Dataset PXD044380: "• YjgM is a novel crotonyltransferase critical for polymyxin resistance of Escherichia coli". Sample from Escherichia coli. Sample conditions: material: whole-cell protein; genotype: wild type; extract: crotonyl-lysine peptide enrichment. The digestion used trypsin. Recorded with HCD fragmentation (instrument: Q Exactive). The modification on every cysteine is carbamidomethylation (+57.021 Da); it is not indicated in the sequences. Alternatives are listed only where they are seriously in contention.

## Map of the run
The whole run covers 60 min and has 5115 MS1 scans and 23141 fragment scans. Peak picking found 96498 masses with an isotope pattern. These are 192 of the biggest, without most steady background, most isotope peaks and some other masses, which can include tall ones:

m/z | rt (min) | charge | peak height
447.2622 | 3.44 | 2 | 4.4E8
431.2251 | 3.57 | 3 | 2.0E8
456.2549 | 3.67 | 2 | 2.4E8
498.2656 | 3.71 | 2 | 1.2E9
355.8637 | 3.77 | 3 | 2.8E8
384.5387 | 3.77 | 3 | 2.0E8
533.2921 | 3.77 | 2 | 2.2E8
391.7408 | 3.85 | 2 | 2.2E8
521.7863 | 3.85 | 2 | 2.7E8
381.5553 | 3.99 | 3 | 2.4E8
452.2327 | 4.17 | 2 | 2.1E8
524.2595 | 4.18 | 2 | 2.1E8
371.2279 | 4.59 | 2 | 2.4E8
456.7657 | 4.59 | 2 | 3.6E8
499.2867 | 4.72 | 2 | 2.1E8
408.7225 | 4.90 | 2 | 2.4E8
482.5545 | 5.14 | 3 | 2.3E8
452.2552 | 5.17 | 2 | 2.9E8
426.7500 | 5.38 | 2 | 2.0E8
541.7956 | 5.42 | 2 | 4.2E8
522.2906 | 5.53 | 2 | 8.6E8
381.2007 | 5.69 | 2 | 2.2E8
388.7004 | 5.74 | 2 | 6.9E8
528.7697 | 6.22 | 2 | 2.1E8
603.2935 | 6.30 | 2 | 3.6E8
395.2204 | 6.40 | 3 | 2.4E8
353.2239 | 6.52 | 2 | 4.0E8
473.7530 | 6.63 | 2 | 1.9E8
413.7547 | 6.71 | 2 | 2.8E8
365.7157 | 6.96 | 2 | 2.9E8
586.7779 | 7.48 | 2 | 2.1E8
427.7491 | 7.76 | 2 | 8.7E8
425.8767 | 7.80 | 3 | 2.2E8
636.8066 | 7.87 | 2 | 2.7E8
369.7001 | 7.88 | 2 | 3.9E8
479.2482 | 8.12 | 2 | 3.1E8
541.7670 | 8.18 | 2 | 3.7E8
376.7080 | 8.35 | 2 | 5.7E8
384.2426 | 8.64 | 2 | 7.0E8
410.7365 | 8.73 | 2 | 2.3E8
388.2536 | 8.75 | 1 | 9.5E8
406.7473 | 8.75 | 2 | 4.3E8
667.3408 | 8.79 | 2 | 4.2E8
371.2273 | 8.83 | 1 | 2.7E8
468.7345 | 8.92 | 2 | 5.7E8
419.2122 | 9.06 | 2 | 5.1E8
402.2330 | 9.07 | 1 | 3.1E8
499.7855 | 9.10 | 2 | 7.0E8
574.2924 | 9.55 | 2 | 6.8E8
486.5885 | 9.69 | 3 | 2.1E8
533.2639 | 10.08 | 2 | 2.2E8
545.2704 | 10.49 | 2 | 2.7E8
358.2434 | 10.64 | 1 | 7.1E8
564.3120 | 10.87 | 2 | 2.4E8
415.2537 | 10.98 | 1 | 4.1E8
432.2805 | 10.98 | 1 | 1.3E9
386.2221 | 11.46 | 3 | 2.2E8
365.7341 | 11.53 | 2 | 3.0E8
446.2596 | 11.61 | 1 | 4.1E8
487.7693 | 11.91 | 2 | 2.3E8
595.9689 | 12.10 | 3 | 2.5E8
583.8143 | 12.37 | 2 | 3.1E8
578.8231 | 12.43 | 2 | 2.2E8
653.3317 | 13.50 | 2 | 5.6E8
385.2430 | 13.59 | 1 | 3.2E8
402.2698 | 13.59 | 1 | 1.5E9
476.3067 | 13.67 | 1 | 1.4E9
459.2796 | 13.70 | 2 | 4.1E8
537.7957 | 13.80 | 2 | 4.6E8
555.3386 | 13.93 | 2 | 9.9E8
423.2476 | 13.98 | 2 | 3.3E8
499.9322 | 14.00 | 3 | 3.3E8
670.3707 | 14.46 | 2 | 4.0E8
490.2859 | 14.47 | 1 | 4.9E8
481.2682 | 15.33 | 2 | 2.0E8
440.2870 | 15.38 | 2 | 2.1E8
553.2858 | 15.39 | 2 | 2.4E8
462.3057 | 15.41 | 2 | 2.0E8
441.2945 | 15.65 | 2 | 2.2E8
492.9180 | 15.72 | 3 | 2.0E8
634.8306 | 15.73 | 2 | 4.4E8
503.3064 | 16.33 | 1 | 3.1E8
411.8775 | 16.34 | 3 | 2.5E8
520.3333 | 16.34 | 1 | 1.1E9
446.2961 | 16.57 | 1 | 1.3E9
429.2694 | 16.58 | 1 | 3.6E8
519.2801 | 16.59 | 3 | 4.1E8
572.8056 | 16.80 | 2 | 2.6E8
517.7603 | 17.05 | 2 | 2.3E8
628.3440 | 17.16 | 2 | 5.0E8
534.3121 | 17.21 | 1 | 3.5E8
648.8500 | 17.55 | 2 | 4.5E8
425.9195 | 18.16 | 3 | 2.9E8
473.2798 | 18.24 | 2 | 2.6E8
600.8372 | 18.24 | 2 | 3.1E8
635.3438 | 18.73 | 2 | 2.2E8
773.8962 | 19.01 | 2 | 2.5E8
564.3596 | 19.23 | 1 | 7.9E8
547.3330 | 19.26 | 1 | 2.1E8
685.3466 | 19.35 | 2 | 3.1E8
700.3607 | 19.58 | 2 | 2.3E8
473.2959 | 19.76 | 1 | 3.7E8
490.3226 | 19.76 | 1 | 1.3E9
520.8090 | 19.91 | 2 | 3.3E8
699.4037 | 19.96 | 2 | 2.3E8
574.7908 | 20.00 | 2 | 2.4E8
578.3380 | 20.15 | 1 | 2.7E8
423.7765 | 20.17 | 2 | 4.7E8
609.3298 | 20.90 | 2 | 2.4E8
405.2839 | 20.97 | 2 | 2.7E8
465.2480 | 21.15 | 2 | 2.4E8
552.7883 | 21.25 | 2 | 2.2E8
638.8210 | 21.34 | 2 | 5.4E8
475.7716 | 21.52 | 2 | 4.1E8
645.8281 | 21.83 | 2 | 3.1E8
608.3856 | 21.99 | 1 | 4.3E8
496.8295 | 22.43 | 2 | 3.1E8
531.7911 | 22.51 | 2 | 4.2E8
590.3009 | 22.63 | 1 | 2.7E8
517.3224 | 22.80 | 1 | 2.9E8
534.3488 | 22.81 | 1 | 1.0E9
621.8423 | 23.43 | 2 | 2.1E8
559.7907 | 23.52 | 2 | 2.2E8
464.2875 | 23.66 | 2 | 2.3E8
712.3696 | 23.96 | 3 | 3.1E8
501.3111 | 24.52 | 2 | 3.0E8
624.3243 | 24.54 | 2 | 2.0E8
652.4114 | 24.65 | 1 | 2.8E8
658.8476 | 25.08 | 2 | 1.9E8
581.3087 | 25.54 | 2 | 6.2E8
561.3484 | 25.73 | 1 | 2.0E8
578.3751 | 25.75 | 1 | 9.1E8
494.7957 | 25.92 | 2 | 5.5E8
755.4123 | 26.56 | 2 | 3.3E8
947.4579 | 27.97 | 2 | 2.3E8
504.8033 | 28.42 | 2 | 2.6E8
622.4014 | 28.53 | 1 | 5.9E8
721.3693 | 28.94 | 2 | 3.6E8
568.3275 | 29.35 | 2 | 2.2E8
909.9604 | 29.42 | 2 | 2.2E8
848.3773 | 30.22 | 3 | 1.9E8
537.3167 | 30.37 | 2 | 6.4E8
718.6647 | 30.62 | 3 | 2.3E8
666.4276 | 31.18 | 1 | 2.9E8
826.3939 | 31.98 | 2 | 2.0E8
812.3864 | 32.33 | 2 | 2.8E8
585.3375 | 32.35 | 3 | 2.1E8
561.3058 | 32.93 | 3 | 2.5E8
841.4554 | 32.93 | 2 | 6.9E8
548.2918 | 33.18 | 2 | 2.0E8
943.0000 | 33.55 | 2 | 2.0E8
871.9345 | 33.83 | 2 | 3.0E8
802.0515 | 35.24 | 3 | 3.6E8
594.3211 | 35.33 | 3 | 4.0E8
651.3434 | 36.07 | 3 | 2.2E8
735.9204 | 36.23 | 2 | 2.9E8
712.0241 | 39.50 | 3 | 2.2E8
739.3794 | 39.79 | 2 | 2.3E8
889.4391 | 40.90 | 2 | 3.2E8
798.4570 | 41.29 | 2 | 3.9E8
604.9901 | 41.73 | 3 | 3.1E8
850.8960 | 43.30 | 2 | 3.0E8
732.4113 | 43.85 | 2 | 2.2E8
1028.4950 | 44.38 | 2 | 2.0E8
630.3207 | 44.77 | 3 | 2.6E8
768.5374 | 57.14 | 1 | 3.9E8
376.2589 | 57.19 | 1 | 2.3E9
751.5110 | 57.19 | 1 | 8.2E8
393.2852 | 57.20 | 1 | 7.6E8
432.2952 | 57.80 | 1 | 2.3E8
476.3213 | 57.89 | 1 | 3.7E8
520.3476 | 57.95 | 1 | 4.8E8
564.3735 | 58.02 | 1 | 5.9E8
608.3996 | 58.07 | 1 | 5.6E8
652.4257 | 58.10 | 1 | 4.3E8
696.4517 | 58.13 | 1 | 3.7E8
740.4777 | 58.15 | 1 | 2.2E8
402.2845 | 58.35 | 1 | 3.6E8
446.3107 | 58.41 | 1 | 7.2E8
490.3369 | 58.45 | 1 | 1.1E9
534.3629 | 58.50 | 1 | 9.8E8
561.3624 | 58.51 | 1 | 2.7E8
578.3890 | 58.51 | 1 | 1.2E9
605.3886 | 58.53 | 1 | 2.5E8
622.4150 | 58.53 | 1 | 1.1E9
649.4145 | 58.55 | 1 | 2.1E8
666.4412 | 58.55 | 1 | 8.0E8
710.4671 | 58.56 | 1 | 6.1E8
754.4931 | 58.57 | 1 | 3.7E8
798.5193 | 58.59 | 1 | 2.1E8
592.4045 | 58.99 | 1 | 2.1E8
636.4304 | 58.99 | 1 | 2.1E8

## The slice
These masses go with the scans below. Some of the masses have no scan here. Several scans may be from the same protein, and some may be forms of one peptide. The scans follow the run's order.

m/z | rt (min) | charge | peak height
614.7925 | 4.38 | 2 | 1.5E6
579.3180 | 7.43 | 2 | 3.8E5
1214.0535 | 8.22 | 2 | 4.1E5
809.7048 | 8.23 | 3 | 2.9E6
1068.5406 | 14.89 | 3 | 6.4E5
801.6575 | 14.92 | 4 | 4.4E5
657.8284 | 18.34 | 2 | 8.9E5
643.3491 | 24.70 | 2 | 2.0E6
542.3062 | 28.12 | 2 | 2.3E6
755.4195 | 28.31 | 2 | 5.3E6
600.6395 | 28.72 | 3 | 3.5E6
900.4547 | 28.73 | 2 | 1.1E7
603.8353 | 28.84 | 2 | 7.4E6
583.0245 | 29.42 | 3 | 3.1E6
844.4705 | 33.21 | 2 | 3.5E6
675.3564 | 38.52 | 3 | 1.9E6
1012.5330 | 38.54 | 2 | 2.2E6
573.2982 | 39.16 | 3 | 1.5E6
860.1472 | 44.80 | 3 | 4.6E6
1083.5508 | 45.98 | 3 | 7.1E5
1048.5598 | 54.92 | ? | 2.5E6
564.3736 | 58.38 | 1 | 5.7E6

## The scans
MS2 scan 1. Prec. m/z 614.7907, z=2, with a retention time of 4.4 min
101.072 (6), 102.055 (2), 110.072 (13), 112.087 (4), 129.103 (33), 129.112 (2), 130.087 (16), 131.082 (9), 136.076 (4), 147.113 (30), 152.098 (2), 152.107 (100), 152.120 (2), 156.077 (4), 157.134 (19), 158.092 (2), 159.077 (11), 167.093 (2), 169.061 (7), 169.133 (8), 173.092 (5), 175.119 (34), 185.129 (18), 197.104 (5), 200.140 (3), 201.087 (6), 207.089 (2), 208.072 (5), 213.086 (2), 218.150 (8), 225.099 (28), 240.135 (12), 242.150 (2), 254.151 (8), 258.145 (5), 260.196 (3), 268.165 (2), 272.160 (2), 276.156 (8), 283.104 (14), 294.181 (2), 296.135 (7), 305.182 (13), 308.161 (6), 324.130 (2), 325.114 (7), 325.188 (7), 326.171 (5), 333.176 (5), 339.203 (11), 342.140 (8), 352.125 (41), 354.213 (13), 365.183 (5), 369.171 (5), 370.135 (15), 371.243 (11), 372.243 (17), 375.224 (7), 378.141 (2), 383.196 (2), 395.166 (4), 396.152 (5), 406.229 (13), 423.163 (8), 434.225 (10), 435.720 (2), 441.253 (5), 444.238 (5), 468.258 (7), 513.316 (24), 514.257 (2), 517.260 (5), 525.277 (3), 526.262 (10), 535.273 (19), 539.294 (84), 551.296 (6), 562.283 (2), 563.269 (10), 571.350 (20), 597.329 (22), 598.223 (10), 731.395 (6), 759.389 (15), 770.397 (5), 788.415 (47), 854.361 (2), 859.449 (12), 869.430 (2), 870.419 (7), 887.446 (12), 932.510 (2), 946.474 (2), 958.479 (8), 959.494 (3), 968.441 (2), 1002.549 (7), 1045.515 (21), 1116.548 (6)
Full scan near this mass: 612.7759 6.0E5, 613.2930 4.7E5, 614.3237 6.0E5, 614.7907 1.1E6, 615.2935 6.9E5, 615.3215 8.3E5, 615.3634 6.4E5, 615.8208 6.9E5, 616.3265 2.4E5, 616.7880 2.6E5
Assignment: not identified

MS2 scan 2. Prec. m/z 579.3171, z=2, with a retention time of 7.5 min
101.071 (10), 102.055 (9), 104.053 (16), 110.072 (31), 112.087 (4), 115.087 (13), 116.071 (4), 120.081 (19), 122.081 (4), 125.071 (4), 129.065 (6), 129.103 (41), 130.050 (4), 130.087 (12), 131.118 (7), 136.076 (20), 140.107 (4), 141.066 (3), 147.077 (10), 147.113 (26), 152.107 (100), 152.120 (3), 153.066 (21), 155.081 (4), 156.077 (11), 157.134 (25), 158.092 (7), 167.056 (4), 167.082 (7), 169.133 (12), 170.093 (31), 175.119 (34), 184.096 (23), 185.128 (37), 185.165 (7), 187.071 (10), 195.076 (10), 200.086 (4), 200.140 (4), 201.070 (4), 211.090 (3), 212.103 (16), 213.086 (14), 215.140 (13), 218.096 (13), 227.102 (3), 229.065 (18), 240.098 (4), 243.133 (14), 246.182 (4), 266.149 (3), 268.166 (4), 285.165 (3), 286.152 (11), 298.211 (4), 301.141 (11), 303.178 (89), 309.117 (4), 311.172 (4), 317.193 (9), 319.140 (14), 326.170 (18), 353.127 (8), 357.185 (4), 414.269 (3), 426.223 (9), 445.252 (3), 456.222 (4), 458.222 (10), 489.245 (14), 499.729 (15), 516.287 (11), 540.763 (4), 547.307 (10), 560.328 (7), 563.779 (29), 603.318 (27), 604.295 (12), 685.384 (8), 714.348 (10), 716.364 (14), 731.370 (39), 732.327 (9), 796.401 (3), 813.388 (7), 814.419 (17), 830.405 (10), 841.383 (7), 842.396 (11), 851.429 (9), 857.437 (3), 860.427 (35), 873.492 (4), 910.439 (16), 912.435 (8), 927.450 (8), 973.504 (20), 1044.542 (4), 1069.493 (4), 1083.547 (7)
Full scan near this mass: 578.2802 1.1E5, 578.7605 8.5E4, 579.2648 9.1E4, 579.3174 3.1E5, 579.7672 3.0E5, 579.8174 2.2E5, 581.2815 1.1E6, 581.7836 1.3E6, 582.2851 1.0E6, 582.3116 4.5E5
Assignment: LALEQSAQAAR, probability 99%
Source protein: Metalloprotease TldD (tldD, P0AGG8)
Peak identities:
175.119: y1
317.193: y3
445.252: y4
516.287: y5
603.318: y6
731.370: y7
860.427: y8
973.504: y9
1044.542: y10
185.128: b2
298.211: b3
158.092: y1-NH3
714.348: y7-NH3
357.185: y7-H2O(2+)
157.134: a2
458.222: int(LEQS)
101.071: Q immonium
102.055: E immonium
112.087: R-NH3 immonium

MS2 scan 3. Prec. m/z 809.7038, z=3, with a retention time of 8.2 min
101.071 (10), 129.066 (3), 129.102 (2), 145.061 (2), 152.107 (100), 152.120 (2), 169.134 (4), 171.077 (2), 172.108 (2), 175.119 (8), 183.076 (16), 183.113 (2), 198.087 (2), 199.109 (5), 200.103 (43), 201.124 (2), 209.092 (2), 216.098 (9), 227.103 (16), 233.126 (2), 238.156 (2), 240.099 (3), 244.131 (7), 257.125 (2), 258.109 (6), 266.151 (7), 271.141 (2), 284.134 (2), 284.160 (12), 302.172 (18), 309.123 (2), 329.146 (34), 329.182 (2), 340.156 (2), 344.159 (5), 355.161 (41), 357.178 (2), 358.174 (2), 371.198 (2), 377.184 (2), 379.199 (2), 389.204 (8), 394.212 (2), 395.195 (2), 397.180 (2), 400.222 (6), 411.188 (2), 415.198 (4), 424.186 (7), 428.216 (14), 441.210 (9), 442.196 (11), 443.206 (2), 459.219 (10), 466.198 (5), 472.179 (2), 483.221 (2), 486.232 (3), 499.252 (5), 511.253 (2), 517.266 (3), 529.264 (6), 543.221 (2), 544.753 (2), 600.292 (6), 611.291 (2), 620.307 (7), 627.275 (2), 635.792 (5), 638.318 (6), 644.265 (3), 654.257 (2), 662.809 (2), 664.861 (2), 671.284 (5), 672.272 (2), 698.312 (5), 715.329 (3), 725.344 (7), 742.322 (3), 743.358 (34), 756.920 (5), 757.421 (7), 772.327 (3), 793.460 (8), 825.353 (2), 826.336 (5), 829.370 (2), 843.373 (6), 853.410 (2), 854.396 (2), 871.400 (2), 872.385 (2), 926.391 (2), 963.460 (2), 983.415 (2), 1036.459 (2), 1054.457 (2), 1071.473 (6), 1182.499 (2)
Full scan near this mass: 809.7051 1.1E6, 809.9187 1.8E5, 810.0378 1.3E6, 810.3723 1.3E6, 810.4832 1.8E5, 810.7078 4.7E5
Assignment: AQEVTADNNQQAASGAQPEQSK(+68.03)S, probability 99%
Source protein: Multidrug efflux pump subunit AcrA (acrA, P0AE07)
Peak identities:
302.172: y2
389.204: y3
517.266: y4
743.358: y6
200.103: b2
329.146: b3
428.216: b4
529.264: b5
715.329: b7
829.370: b8
1071.473: b10
284.160: y2-H2O
371.198: y3-H2O
499.252: y4-H2O
725.344: y6-H2O
853.410: y7-H2O
854.396: y7-NH3
183.076: b2-NH3
411.188: b4-NH3
511.253: b5-H2O
926.391: b9-NH3
1054.457: b10-NH3
1182.499: b11-NH3
172.108: a2
400.222: a4
198.087: int(ASG-H2O)
216.098: int(ASG)
257.125: int(GAQ)
271.141: int(QAA)
344.159: int(SGAQ)
355.161: int(QPE)
357.178: int(QEV)
358.174: int(QAAS)
442.196: int(PEQS)
472.179: int(DNNQ)
483.221: int(QPEQ)
638.318: int(PEQSK(+68.03))
101.071: Q immonium

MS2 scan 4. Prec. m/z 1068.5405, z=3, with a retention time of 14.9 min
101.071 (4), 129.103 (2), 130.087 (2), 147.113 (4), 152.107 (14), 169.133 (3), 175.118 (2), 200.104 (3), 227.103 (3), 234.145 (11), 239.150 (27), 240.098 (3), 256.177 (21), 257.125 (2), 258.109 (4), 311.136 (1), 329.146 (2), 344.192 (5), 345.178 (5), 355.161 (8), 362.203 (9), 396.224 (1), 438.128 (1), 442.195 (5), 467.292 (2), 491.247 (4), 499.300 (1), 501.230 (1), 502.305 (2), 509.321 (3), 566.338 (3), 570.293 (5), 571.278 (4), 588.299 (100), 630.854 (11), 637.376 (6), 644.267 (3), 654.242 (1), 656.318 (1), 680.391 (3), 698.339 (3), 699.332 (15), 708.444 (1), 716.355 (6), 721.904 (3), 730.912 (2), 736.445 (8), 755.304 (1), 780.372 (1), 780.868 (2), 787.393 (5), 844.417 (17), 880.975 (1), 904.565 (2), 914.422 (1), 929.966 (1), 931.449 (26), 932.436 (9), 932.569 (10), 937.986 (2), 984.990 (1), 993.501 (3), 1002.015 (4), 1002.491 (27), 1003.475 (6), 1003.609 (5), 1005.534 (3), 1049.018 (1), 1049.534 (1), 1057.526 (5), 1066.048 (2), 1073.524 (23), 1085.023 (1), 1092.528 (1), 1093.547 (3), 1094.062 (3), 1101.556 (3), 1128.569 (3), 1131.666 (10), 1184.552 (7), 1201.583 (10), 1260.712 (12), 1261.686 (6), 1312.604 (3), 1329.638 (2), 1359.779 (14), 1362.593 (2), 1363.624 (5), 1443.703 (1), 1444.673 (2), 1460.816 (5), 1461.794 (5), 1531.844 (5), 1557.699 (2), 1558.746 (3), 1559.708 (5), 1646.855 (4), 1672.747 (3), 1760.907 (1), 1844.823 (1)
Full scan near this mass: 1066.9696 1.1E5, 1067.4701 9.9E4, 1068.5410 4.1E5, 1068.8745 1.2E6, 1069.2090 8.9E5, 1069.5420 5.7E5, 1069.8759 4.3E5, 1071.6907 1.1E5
Assignment: VRPGVQVK(+68.03)AQEVTADNNQQAASGAQPEQSK, probability 99%
Source protein: Multidrug efflux pump subunit AcrA (acrA, P0AE07)
Peak identities:
147.113: y1
234.145: y2
362.203: y3
491.247: y4
588.299: y5
716.355: y6
787.393: y7
844.417: y8
931.449: y9
1002.491: y10
1073.524: y11
1201.583: y12
1329.638: y13
1443.703: y14
1557.699: y15
1672.747: y16
1844.823: y18
256.177: b2
509.321: b5
637.376: b6
736.445: b7
932.569: b8
1003.609: b9
502.305: b9(2+)
1131.666: b10
566.338: b10(2+)
1260.712: b11
630.854: b11(2+)
1359.779: b12
680.391: b12(2+)
1460.816: b13
730.912: b13(2+)
1531.844: b14
1646.855: b15
1760.907: b16
880.975: b16(2+)
937.986: b17(2+)
1002.015: b18(2+)
1066.048: b19(2+)
1101.556: b20(2+)
129.103: y1-H2O
130.087: y1-NH3
344.192: y3-H2O
345.178: y3-NH3
570.293: y5-H2O
571.278: y5-NH3
698.339: y6-H2O
699.332: y6-NH3
914.422: y9-NH3
1184.552: y12-NH3
1312.604: y13-NH3
656.318: y13-H2O(2+)
239.150: b2-NH3
721.904: b13-H2O(2+)
993.501: b18-NH3(2+)
1057.526: b19-NH3(2+)
1128.569: b21-NH3(2+)
200.104: int(AQ)
227.103: int(PE)
240.098: int(QE-H2O)
257.125: int(QQ)
258.109: int(QE)
311.136: int(AQE-H2O)
329.146: int(AQE)
355.161: int(QPE)
396.224: int(K(+68.03)AQ)
442.195: int(PEQS)
101.071: Q immonium

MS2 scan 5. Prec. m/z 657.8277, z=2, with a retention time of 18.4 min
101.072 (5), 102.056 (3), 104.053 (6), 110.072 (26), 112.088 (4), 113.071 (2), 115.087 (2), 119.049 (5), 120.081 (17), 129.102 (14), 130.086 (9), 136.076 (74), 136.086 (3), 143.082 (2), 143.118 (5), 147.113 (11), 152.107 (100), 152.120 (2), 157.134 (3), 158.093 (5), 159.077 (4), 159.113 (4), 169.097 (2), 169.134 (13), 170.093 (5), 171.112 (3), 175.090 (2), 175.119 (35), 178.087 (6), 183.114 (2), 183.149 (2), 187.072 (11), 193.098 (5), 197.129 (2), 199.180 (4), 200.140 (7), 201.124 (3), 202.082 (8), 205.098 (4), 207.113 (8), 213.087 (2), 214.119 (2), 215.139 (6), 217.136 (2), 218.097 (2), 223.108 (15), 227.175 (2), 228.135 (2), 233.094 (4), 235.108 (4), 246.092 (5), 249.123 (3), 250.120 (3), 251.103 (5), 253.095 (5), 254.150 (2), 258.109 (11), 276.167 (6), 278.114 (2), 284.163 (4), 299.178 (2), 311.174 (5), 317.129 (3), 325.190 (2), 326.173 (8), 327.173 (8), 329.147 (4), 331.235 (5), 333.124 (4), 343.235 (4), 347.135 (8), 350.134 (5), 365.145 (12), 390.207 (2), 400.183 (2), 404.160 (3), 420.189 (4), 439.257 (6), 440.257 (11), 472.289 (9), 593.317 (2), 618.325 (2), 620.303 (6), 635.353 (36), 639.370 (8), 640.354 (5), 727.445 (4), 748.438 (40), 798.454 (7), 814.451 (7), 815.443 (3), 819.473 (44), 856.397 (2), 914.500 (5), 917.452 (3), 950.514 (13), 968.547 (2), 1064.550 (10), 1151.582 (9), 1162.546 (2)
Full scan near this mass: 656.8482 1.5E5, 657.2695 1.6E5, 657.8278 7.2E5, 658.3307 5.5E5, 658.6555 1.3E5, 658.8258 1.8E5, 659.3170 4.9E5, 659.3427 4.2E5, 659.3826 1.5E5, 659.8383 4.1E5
Assignment: YSNMALYK(+68.03)TR, probability 99%
Source protein: Exodeoxyribonuclease 10 (exoX, P0AEK0)
Peak identities:
175.119: y1
276.167: y2
472.289: y3
635.353: y4
748.438: y5
819.473: y6
950.514: y7
1064.550: y8
1151.582: y9
251.103: b2
365.145: b3
158.093: y1-NH3
618.325: y4-NH3
233.094: b2-H2O
347.135: b3-H2O
223.108: a2
317.129: int(NMA)
333.124: int(SNM)
404.160: int(SNMA)
104.053: M immonium
112.088: R-NH3 immonium
136.076: Y immonium

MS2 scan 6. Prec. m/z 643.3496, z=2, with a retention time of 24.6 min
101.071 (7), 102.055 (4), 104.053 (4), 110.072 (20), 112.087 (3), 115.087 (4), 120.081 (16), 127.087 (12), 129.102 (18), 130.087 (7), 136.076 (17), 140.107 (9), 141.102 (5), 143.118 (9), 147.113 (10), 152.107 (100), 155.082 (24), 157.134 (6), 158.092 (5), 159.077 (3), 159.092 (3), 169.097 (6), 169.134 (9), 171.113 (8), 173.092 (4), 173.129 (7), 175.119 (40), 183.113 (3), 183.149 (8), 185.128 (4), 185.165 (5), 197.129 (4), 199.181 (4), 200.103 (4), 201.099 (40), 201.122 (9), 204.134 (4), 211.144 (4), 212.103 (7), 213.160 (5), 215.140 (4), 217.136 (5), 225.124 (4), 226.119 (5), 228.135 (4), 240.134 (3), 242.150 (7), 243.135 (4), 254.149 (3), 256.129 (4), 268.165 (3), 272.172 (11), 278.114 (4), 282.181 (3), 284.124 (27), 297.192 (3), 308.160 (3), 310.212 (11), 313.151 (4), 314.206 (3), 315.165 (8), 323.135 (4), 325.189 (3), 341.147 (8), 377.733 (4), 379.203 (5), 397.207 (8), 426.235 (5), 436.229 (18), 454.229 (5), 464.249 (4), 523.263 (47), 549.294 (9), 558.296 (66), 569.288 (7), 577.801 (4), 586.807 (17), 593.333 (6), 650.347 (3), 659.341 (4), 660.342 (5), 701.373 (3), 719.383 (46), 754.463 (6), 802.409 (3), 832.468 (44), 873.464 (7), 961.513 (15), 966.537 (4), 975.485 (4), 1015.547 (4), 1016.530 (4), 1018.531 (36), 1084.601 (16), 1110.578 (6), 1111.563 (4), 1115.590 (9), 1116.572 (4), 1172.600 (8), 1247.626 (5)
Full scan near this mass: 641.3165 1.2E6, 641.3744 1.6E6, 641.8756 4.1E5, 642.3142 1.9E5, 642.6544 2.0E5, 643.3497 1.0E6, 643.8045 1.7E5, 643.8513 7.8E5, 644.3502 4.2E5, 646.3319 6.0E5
Assignment: LGPGELK(+68.03)SGGFR, probability 99%
Source protein: Ribonuclease 3 (rnc, P0A7Y2)
Peak identities:
175.119: y1
436.229: y4
523.263: y5
719.383: y6
832.468: y7
961.513: y8
1018.531: y9
1115.590: y10
558.296: y10(2+)
1172.600: y11
586.807: y11(2+)
171.113: b2
268.165: b3
325.189: b4
454.229: b5
158.092: y1-NH3
701.373: y6-H2O
577.801: y11-H2O(2+)
143.118: a2
297.192: a4
426.235: a5
127.087: int(GP-CO)
155.082: int(GP)
212.103: int(GPG)
215.140: int(EL-CO)
225.124: int(EL-H2O)
243.135: int(EL)
284.124: int(PGE)
310.212: int(LK(+68.03))
341.147: int(GPGE)
397.207: int(PGEL)
593.333: int(PGELK(+68.03))
102.055: E immonium
112.087: R-NH3 immonium
120.081: F immonium

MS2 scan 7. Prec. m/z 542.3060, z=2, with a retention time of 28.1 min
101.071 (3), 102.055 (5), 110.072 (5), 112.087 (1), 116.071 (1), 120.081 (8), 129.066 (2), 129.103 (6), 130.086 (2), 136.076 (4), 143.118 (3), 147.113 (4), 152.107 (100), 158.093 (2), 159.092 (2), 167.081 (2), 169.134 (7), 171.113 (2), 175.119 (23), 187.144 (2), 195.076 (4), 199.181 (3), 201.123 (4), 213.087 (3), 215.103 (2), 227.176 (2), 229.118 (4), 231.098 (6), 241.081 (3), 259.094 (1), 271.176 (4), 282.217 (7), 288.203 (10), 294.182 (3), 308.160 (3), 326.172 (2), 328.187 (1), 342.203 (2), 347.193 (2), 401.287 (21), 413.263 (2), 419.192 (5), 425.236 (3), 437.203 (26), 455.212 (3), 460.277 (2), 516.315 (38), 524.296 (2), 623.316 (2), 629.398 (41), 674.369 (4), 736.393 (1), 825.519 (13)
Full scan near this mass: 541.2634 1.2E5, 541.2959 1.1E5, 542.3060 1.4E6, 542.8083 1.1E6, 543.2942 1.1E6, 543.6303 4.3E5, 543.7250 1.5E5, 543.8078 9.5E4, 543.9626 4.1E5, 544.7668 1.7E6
Assignment: EEK(+68.03)LDILR, probability 99%
Source protein: Metalloprotease TldD (tldD, P0AGG8)
Peak identities:
175.119: y1
288.203: y2
401.287: y3
516.315: y4
629.398: y5
825.519: y6
413.263: y6(2+)
259.094: b2
455.212: b3
158.093: y1-NH3
271.176: y2-NH3
241.081: b2-H2O
437.203: b3-H2O
102.055: a1
231.098: a2
199.181: int(IL-CO)
201.123: int(LD-CO)
227.176: int(IL)
229.118: int(LD)
308.160: int(EK(+68.03)-H2O)
326.172: int(EK(+68.03))
342.203: int(LDI)
425.236: int(K(+68.03)LD)
112.087: R-NH3 immonium

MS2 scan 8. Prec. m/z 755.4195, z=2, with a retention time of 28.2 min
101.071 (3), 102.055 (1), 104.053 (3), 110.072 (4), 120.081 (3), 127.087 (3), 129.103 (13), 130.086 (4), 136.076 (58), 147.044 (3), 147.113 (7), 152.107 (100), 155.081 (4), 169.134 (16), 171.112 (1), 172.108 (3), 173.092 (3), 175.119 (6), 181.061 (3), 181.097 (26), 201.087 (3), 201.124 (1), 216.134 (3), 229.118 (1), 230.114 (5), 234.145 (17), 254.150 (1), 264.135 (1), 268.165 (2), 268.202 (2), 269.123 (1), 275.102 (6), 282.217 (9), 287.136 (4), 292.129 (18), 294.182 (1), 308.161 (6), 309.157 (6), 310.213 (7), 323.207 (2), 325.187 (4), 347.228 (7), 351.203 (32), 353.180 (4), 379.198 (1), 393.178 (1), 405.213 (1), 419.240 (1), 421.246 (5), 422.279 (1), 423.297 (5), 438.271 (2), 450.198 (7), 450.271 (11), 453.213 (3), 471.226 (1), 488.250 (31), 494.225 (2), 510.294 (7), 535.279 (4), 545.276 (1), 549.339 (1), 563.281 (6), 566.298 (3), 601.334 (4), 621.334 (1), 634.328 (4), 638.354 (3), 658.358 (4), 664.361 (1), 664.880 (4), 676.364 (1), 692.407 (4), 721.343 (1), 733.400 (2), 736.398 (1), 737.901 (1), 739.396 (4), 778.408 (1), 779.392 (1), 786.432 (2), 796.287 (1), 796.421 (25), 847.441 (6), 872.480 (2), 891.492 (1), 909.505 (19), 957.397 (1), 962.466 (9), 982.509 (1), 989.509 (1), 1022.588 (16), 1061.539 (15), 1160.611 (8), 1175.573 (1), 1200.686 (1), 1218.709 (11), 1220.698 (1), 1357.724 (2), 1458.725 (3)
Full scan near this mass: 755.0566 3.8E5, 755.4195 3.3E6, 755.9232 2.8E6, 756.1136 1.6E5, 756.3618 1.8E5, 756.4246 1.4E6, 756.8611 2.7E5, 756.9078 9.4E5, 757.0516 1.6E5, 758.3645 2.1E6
Assignment: YQK(+68.03)LLGTQYISK, probability 99%
Source protein: Multidrug efflux pump subunit AcrA (acrA, P0AE07)
Peak identities:
147.113: y1
234.145: y2
347.228: y3
510.294: y4
638.354: y5
739.396: y6
796.421: y7
909.505: y8
1022.588: y9
1218.709: y10
292.129: b2
488.250: b3
601.334: b4
872.480: b7
129.103: y1-H2O
130.086: y1-NH3
216.134: y2-H2O
778.408: y7-H2O
779.392: y7-NH3
891.492: y8-H2O
664.880: y11-H2O(2+)
275.102: b2-NH3
471.226: b3-NH3
264.135: a2
269.123: int(GTQ-H2O)
287.136: int(GTQ)
393.178: int(TQY)
405.213: int(QYI)
423.297: int(K(+68.03)LL)
438.271: int(QK(+68.03)L)
450.198: int(GTQY)
101.071: Q immonium
136.076: Y immonium

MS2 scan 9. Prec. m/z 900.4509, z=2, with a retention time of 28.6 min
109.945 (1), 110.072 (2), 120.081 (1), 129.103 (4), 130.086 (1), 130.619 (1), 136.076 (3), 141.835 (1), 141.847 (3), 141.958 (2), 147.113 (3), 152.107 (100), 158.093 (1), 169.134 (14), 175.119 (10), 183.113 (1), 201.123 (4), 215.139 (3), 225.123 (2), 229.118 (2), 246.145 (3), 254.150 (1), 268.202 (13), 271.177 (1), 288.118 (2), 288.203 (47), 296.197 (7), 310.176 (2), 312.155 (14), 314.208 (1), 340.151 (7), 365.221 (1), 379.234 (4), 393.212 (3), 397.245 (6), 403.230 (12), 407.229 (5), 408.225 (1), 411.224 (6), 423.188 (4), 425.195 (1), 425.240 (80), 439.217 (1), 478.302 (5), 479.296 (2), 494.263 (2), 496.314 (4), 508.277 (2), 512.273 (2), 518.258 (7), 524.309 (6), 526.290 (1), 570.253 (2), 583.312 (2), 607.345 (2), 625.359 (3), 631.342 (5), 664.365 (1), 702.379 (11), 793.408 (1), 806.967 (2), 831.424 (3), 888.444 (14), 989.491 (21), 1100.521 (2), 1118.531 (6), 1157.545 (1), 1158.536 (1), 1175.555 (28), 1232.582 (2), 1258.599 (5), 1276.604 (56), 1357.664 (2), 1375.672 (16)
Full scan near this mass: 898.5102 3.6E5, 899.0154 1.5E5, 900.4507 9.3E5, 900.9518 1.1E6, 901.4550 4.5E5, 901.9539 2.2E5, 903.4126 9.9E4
Assignment: LDK(+68.03)VTGETGEAIDDLR, probability 99%
Source protein: UPF0149 protein YgfB (ygfB, P0A8C6)
Peak identities:
175.119: y1
288.203: y2
403.230: y3
518.258: y4
631.342: y5
702.379: y6
831.424: y7
888.444: y8
989.491: y9
1118.531: y10
1175.555: y11
1276.604: y12
1375.672: y13
229.118: b2
425.240: b3
524.309: b4
625.359: b5
158.093: y1-NH3
271.177: y2-NH3
1100.521: y10-H2O
1157.545: y11-H2O
1158.536: y11-NH3
1258.599: y12-H2O
1357.664: y13-H2O
407.229: b3-H2O
607.345: b5-H2O
664.365: b6-H2O
793.408: b7-H2O
201.123: a2
397.245: a3
496.314: a4
268.202: int(K(+68.03)V-CO)
288.118: int(TGE)
296.197: int(K(+68.03)V)
312.155: int(DK(+68.03))
411.224: int(DK(+68.03)V)
512.273: int(DK(+68.03)VT)

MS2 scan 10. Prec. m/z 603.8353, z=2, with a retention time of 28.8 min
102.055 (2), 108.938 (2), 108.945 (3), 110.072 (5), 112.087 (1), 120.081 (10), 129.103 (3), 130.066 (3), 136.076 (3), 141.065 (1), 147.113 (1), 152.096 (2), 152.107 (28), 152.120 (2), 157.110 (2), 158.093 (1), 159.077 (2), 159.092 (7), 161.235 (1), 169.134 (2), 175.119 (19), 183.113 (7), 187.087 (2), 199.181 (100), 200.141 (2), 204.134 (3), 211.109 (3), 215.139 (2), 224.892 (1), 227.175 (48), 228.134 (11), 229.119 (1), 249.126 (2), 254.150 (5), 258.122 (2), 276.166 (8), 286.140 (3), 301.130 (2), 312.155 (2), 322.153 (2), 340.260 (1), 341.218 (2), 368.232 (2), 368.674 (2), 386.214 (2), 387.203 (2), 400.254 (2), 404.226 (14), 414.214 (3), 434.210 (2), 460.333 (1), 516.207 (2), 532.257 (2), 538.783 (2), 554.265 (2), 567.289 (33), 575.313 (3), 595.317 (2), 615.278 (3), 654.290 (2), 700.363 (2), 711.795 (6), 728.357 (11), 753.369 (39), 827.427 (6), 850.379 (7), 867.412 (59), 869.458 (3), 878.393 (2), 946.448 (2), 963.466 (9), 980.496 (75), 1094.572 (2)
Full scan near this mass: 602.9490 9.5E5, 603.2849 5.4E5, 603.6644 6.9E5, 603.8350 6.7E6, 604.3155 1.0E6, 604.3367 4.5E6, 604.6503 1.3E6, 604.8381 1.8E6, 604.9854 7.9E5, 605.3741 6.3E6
Assignment: LILNWYQTR, probability 99%
Source protein: Ribonuclease 3 (rnc, P0A7Y2)
Peak identities:
175.119: y1
276.166: y2
404.226: y3
567.289: y4
753.369: y5
867.412: y6
434.210: y6(2+)
980.496: y7
227.175: b2
340.260: b3
157.110: y1-H2O
158.093: y1-NH3
386.214: y3-H2O
387.203: y3-NH3
368.674: y5-NH3(2+)
850.379: y6-NH3
963.466: y7-NH3
538.783: y8-NH3(2+)
199.181: a2
595.317: precursor-NH3(2+)
200.141: int(LN-CO)
228.134: int(LN)
301.130: int(NW)
341.218: int(ILN)
414.214: int(LNW)
112.087: R-NH3 immonium
136.076: Y immonium
159.092: W immonium

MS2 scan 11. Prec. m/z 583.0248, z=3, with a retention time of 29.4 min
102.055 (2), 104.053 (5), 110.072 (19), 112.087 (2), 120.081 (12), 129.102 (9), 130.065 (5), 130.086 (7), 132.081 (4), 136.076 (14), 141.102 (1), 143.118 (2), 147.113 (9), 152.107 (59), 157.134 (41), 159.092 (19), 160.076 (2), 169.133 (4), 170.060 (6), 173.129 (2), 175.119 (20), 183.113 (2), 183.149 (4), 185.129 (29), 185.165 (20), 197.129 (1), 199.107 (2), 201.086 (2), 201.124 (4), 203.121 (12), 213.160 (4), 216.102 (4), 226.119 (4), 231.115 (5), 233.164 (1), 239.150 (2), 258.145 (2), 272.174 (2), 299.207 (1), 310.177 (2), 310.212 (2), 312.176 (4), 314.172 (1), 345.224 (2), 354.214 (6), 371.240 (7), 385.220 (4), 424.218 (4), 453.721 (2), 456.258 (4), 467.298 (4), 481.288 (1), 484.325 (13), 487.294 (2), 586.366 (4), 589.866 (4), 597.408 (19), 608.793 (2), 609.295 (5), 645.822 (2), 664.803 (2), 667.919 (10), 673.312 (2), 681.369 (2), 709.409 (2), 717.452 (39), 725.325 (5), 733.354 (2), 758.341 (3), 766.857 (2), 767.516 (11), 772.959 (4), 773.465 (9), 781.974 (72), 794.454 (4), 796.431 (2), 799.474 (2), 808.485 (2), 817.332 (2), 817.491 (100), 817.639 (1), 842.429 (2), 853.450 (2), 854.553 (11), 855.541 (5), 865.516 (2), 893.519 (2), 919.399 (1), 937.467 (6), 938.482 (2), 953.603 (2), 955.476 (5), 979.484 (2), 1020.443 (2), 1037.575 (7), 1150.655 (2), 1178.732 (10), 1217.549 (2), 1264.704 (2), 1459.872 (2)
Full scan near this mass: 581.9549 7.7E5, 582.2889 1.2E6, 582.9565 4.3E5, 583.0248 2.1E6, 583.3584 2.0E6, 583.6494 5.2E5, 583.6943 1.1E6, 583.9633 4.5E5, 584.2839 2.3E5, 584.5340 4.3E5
Assignment: IAEVRPQVSGIILK(+68.03)R, probability 99%
Source protein: Multidrug efflux pump subunit AcrA (acrA, P0AE07)
Peak identities:
175.119: y1
371.240: y2
484.325: y3
597.408: y4
299.207: y4(2+)
767.516: y6
854.553: y7
1178.732: y10
589.866: y10(2+)
667.919: y11(2+)
717.452: y12(2+)
781.974: y13(2+)
817.491: y14(2+)
185.129: b2
314.172: b3
794.454: b7
893.519: b8
1037.575: b10
1150.655: b11
354.214: y2-NH3
467.298: y3-NH3
773.465: y13-NH3(2+)
808.485: y14-H2O(2+)
157.134: a2
201.086: int(AE)
226.119: int(PQ)
258.145: int(SGI)
310.212: int(LK(+68.03))
385.220: int(EVR)
456.258: int(AEVR)
481.288: int(VRPQ)
102.055: E immonium
112.087: R-NH3 immonium

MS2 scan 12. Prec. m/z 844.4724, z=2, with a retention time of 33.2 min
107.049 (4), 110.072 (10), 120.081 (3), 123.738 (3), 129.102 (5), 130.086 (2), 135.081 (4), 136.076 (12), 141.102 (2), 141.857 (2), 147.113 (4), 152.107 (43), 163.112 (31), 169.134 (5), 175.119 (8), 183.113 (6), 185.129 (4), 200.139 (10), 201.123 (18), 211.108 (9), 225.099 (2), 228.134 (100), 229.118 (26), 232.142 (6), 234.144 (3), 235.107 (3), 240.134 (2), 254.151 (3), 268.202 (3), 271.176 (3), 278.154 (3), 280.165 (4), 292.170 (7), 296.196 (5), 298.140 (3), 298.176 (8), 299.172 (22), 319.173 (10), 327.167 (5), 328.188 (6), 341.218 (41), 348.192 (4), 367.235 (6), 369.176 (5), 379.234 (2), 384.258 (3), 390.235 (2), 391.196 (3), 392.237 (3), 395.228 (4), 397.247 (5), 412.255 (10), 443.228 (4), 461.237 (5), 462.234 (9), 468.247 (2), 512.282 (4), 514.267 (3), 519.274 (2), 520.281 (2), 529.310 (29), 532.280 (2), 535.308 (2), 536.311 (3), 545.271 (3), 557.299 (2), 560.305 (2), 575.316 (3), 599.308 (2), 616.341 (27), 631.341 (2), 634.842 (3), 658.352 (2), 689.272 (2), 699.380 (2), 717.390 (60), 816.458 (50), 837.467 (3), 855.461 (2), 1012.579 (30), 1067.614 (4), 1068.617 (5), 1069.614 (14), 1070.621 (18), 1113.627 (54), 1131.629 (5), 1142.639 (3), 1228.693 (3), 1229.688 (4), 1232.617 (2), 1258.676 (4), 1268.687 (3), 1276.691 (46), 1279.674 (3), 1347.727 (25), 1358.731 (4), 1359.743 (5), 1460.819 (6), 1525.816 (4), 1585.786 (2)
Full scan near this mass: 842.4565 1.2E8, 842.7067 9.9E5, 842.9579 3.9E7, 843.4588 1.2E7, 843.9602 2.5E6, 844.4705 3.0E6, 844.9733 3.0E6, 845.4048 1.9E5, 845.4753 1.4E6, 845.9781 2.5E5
Assignment: INLAYTK(+68.03)VTSPISGR, probability 99%
Source protein: Multidrug efflux pump subunit AcrA (acrA, P0AE07)
Peak identities:
175.119: y1
232.142: y2
319.173: y3
529.310: y5
616.341: y6
717.390: y7
816.458: y8
1012.579: y9
1113.627: y10
1276.691: y11
1347.727: y12
1460.819: y13
228.134: b2
341.218: b3
412.255: b4
575.316: b5
512.282: y5-NH3
699.380: y7-H2O
1258.676: y11-H2O
211.108: b2-NH3
395.228: b4-NH3
658.352: b6-H2O
855.461: b7-NH3
200.139: a2
384.258: a4
183.113: int(VT-H2O)
185.129: int(LA)
201.123: int(VT)
235.107: int(AY)
268.202: int(K(+68.03)V-CO)
280.165: int(TK(+68.03)-H2O)
296.196: int(K(+68.03)V)
298.176: int(TK(+68.03))
299.172: int(NLA)
348.192: int(LAY)
379.234: int(TK(+68.03)V-H2O)
397.247: int(TK(+68.03)V)
443.228: int(YTK(+68.03)-H2O)
461.237: int(YTK(+68.03))
462.234: int(NLAY)
532.280: int(AYTK(+68.03))
560.305: int(YTK(+68.03)V)
136.076: Y immonium

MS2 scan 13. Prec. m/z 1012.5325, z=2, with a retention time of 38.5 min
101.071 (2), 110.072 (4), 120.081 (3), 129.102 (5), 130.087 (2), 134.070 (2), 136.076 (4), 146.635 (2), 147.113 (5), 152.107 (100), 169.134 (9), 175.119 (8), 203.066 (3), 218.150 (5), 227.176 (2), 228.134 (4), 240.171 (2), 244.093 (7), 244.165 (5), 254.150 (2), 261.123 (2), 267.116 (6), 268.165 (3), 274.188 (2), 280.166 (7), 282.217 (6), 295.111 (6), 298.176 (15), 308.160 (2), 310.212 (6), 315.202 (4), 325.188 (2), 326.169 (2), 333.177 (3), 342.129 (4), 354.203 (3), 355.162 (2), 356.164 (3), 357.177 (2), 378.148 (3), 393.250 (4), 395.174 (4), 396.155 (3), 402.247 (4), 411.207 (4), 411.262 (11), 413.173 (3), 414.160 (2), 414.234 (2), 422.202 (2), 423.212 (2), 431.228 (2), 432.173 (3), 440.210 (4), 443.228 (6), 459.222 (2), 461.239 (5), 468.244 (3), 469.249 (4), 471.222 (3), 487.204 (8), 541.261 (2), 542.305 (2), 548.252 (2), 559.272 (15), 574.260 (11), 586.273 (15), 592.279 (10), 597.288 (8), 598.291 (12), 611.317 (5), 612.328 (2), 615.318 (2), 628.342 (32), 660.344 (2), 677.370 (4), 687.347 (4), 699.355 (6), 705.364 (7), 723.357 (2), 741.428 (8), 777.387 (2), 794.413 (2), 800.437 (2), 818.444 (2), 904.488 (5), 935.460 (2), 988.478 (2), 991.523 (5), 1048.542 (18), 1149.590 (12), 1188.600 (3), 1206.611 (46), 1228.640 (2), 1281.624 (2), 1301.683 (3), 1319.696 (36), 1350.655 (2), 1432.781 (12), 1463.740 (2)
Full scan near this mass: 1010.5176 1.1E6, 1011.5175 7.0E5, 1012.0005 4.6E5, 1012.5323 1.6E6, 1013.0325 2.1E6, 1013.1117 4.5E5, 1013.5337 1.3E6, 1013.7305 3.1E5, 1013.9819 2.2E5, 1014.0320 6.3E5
Assignment: MYTK(+68.03)IIGTGSYLPEQVR, probability 99%
Source protein: Beta-ketoacyl-[acyl-carrier-protein] synthase III (fabH, P0A6R2)
Peak identities:
175.119: y1
274.188: y2
402.247: y3
628.342: y5
741.428: y6
904.488: y7
991.523: y8
1048.542: y9
1149.590: y10
1206.611: y11
1319.696: y12
1432.781: y13
295.111: b2
396.155: b3
592.279: b4
705.364: b5
818.444: b6
611.317: y5-NH3
1188.600: y11-H2O
1301.683: y12-H2O
378.148: b3-H2O
687.347: b5-H2O
800.437: b6-H2O
267.116: a2
677.370: a5
355.162: int(PEQ)
357.177: int(EQV)
393.250: int(TK(+68.03)I-H2O)
411.262: int(TK(+68.03)I)
443.228: int(YTK(+68.03)-H2O)
461.239: int(YTK(+68.03))
468.244: int(LPEQ)
101.071: Q immonium
136.076: Y immonium

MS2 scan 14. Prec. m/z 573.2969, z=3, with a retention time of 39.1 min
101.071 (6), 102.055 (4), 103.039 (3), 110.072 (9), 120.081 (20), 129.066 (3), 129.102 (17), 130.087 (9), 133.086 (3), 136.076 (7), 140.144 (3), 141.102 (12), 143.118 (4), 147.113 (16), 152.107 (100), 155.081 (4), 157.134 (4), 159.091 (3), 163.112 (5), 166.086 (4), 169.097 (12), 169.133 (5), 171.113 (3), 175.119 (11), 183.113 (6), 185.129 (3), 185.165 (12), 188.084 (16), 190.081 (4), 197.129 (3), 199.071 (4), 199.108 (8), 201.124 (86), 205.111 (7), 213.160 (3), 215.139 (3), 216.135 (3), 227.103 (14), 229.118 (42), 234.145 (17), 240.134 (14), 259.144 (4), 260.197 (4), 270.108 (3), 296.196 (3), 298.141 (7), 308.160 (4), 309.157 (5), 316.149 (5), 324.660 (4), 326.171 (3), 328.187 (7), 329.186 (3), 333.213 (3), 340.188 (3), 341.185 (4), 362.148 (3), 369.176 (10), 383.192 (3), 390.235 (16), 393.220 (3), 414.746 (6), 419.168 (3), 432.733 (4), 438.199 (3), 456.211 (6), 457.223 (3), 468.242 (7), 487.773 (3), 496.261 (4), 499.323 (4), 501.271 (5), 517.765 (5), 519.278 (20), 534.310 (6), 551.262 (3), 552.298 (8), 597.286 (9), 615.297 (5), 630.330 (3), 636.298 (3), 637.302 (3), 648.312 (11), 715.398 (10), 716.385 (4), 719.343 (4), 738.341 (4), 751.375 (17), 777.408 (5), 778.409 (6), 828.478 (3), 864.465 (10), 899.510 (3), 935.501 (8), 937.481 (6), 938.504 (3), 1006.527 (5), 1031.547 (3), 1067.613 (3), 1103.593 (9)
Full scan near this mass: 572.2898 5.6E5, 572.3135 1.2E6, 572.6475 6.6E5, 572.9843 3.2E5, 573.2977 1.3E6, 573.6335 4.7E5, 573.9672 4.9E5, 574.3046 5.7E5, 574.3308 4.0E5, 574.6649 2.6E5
Assignment: no confident match

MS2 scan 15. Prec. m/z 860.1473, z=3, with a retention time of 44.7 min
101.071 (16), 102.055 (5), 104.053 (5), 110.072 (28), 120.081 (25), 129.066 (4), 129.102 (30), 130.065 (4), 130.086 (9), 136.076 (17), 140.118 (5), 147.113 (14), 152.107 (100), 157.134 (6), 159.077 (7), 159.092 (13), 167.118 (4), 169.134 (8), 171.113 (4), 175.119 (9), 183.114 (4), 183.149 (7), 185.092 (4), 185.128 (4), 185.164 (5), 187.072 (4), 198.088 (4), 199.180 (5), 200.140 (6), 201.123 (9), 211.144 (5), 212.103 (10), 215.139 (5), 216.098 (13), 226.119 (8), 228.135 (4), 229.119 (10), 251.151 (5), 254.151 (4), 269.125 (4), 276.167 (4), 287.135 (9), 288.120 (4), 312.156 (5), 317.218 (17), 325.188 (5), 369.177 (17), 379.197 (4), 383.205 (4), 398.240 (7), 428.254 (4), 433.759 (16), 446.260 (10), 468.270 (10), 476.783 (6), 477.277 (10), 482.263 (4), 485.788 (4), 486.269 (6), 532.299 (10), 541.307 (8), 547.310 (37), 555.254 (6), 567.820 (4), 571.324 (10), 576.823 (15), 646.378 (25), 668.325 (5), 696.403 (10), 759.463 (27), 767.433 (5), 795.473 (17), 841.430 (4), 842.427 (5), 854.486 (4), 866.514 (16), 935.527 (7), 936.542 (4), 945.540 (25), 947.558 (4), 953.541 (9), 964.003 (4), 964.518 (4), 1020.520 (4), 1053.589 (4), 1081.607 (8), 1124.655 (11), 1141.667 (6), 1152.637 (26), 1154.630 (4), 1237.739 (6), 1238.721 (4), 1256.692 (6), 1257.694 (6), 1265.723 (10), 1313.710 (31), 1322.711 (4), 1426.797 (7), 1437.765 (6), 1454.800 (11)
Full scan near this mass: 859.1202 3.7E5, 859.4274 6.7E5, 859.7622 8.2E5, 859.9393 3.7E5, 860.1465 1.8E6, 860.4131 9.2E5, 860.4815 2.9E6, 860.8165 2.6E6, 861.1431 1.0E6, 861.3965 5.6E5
Assignment: VETRPIVASQAIGDK(+68.03)WLVTEGLK, probability 99%
Source protein: Multidrug efflux pump subunit AcrA (acrA, P0AE07)
Peak identities:
147.113: y1
317.218: y3
446.260: y4
547.310: y5
646.378: y6
759.463: y7
945.540: y8
1141.667: y9
1256.692: y10
1313.710: y11
1426.797: y12
229.119: b2
486.269: b4
696.403: b6
795.473: b7
398.240: b7(2+)
866.514: b8
433.759: b8(2+)
953.541: b9
477.277: b9(2+)
1081.607: b10
541.307: b10(2+)
1152.637: b11
576.823: b11(2+)
1265.723: b12
1437.765: b14
129.102: y1-H2O
130.086: y1-NH3
428.254: y4-H2O
312.156: b3-H2O
935.527: b9-H2O
468.270: b9-H2O(2+)
532.299: b10-H2O(2+)
567.820: b11-H2O(2+)
201.123: a2
157.134: int(AI-CO)
159.077: int(AS)
171.113: int(VA)
183.149: int(PI-CO)
185.128: int(AI)
187.072: int(EG)
198.088: int(SQ-H2O)
211.144: int(PI)
216.098: int(SQ)
269.125: int(ASQ-H2O)
287.135: int(ASQ)
288.120: int(TEG)
369.177: int(GDK(+68.03))
482.263: int(IGDK(+68.03))
555.254: int(GDK(+68.03)W)
101.071: Q immonium
102.055: E immonium
159.092: W immonium
1257.694: y10 iso1

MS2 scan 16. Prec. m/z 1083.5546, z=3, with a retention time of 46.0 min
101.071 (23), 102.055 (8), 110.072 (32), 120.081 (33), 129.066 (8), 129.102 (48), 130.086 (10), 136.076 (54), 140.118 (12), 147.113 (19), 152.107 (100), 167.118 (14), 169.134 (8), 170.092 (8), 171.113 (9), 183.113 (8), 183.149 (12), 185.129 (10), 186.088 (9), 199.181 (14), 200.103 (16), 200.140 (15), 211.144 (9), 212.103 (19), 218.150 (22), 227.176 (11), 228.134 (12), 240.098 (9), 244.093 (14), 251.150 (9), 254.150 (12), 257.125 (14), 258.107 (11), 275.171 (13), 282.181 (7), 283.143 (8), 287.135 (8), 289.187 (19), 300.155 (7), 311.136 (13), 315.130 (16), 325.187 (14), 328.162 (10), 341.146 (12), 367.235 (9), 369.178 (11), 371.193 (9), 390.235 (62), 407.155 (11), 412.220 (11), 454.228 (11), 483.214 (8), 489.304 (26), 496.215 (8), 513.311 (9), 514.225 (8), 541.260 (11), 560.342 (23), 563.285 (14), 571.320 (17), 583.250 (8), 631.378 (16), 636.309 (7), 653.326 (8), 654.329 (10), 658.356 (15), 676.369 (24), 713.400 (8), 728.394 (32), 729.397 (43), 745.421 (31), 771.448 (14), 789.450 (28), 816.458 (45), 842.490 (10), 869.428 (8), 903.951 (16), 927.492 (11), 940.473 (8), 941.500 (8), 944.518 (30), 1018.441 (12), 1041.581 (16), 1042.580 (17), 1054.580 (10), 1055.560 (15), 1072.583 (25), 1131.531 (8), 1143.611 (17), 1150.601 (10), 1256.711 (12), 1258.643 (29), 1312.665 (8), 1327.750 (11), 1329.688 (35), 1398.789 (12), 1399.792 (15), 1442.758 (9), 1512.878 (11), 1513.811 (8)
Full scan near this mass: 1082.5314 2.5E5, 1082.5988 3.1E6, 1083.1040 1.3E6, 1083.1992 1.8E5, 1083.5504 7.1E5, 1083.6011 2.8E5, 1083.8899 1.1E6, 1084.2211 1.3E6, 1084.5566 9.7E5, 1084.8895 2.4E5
Assignment: LLGTQYISK(+68.03)QEYDQALADAQQANAAVTAAK, probability 99%
Source protein: Multidrug efflux pump subunit AcrA (acrA, P0AE07)
Peak identities:
147.113: y1
218.150: y2
289.187: y3
390.235: y4
489.304: y5
560.342: y6
631.378: y7
745.421: y8
816.458: y9
944.518: y10
1143.611: y12
1258.643: y13
1442.758: y15
1513.811: y16
227.176: b2
676.369: b6
789.450: b7
903.951: b15(2+)
129.102: y1-H2O
130.086: y1-NH3
200.140: y2-H2O
728.394: y8-NH3
927.492: y10-NH3
367.235: b4-H2O
658.356: b6-H2O
771.448: b7-H2O
199.181: a2
171.113: int(LG)
185.129: int(AL)
186.088: int(AN)
200.103: int(QA)
240.098: int(QE-H2O)
244.093: int(DQ)
257.125: int(QQ)
258.107: int(QE)
287.135: int(GTQ)
300.155: int(LAD)
315.130: int(DQA)
325.187: int(K(+68.03)Q)
328.162: int(AQQ)
371.193: int(ALAD)
407.155: int(YDQ)
412.220: int(SK(+68.03)Q)
454.228: int(K(+68.03)QE)
541.260: int(SK(+68.03)QE)
101.071: Q immonium
102.055: E immonium
136.076: Y immonium

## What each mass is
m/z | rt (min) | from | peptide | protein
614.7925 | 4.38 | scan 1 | no label | -
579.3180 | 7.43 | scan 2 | LALEQSAQAAR | tldD
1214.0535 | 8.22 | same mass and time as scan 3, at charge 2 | AQEVTADNNQQAASGAQPEQSK(+68.03)S | acrA
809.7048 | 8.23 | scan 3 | AQEVTADNNQQAASGAQPEQSK(+68.03)S | acrA
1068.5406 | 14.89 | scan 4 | VRPGVQVK(+68.03)AQEVTADNNQQAASGAQPEQSK | acrA
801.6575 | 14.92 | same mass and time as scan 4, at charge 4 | VRPGVQVK(+68.03)AQEVTADNNQQAASGAQPEQSK | acrA
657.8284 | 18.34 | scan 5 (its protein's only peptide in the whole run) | YSNMALYK(+68.03)TR | exoX (rests on one peptide)
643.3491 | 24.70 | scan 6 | LGPGELK(+68.03)SGGFR | rnc
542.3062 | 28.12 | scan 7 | EEK(+68.03)LDILR | tldD
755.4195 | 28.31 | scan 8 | YQK(+68.03)LLGTQYISK | acrA
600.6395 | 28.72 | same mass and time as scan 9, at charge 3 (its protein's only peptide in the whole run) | LDK(+68.03)VTGETGEAIDDLR | ygfB (rests on one peptide)
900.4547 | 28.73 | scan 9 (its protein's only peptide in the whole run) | LDK(+68.03)VTGETGEAIDDLR | ygfB (rests on one peptide)
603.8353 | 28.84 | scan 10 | LILNWYQTR | rnc
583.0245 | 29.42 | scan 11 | IAEVRPQVSGIILK(+68.03)R | acrA
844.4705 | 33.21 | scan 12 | INLAYTK(+68.03)VTSPISGR | acrA
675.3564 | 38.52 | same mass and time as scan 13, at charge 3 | MYTK(+68.03)IIGTGSYLPEQVR | fabH
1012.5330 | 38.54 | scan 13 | MYTK(+68.03)IIGTGSYLPEQVR | fabH
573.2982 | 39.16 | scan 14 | no label | -
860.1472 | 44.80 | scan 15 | VETRPIVASQAIGDK(+68.03)WLVTEGLK | acrA
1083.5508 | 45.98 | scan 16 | LLGTQYISK(+68.03)QEYDQALADAQQANAAVTAAK | acrA
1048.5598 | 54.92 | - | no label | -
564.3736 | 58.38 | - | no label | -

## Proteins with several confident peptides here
- Scans 2 and 7: 2 peptides of Metalloprotease TldD (tldD, P0AGG8). These scans cover residues 87-97 and 132-139 of its 481 residues.
- Scans 3, 4, 8, 11, 12, 15 and 16: 7 peptides of Multidrug efflux pump subunit AcrA (acrA, P0AE07). These scans cover residues 65-79, 129-161, 169-183, 332-354 and 367-397 of its 397 residues.
- Scans 6 and 10: 2 peptides of Ribonuclease 3 (rnc, P0A7Y2). These scans cover residues 96-107 and 135-143 of its 226 residues.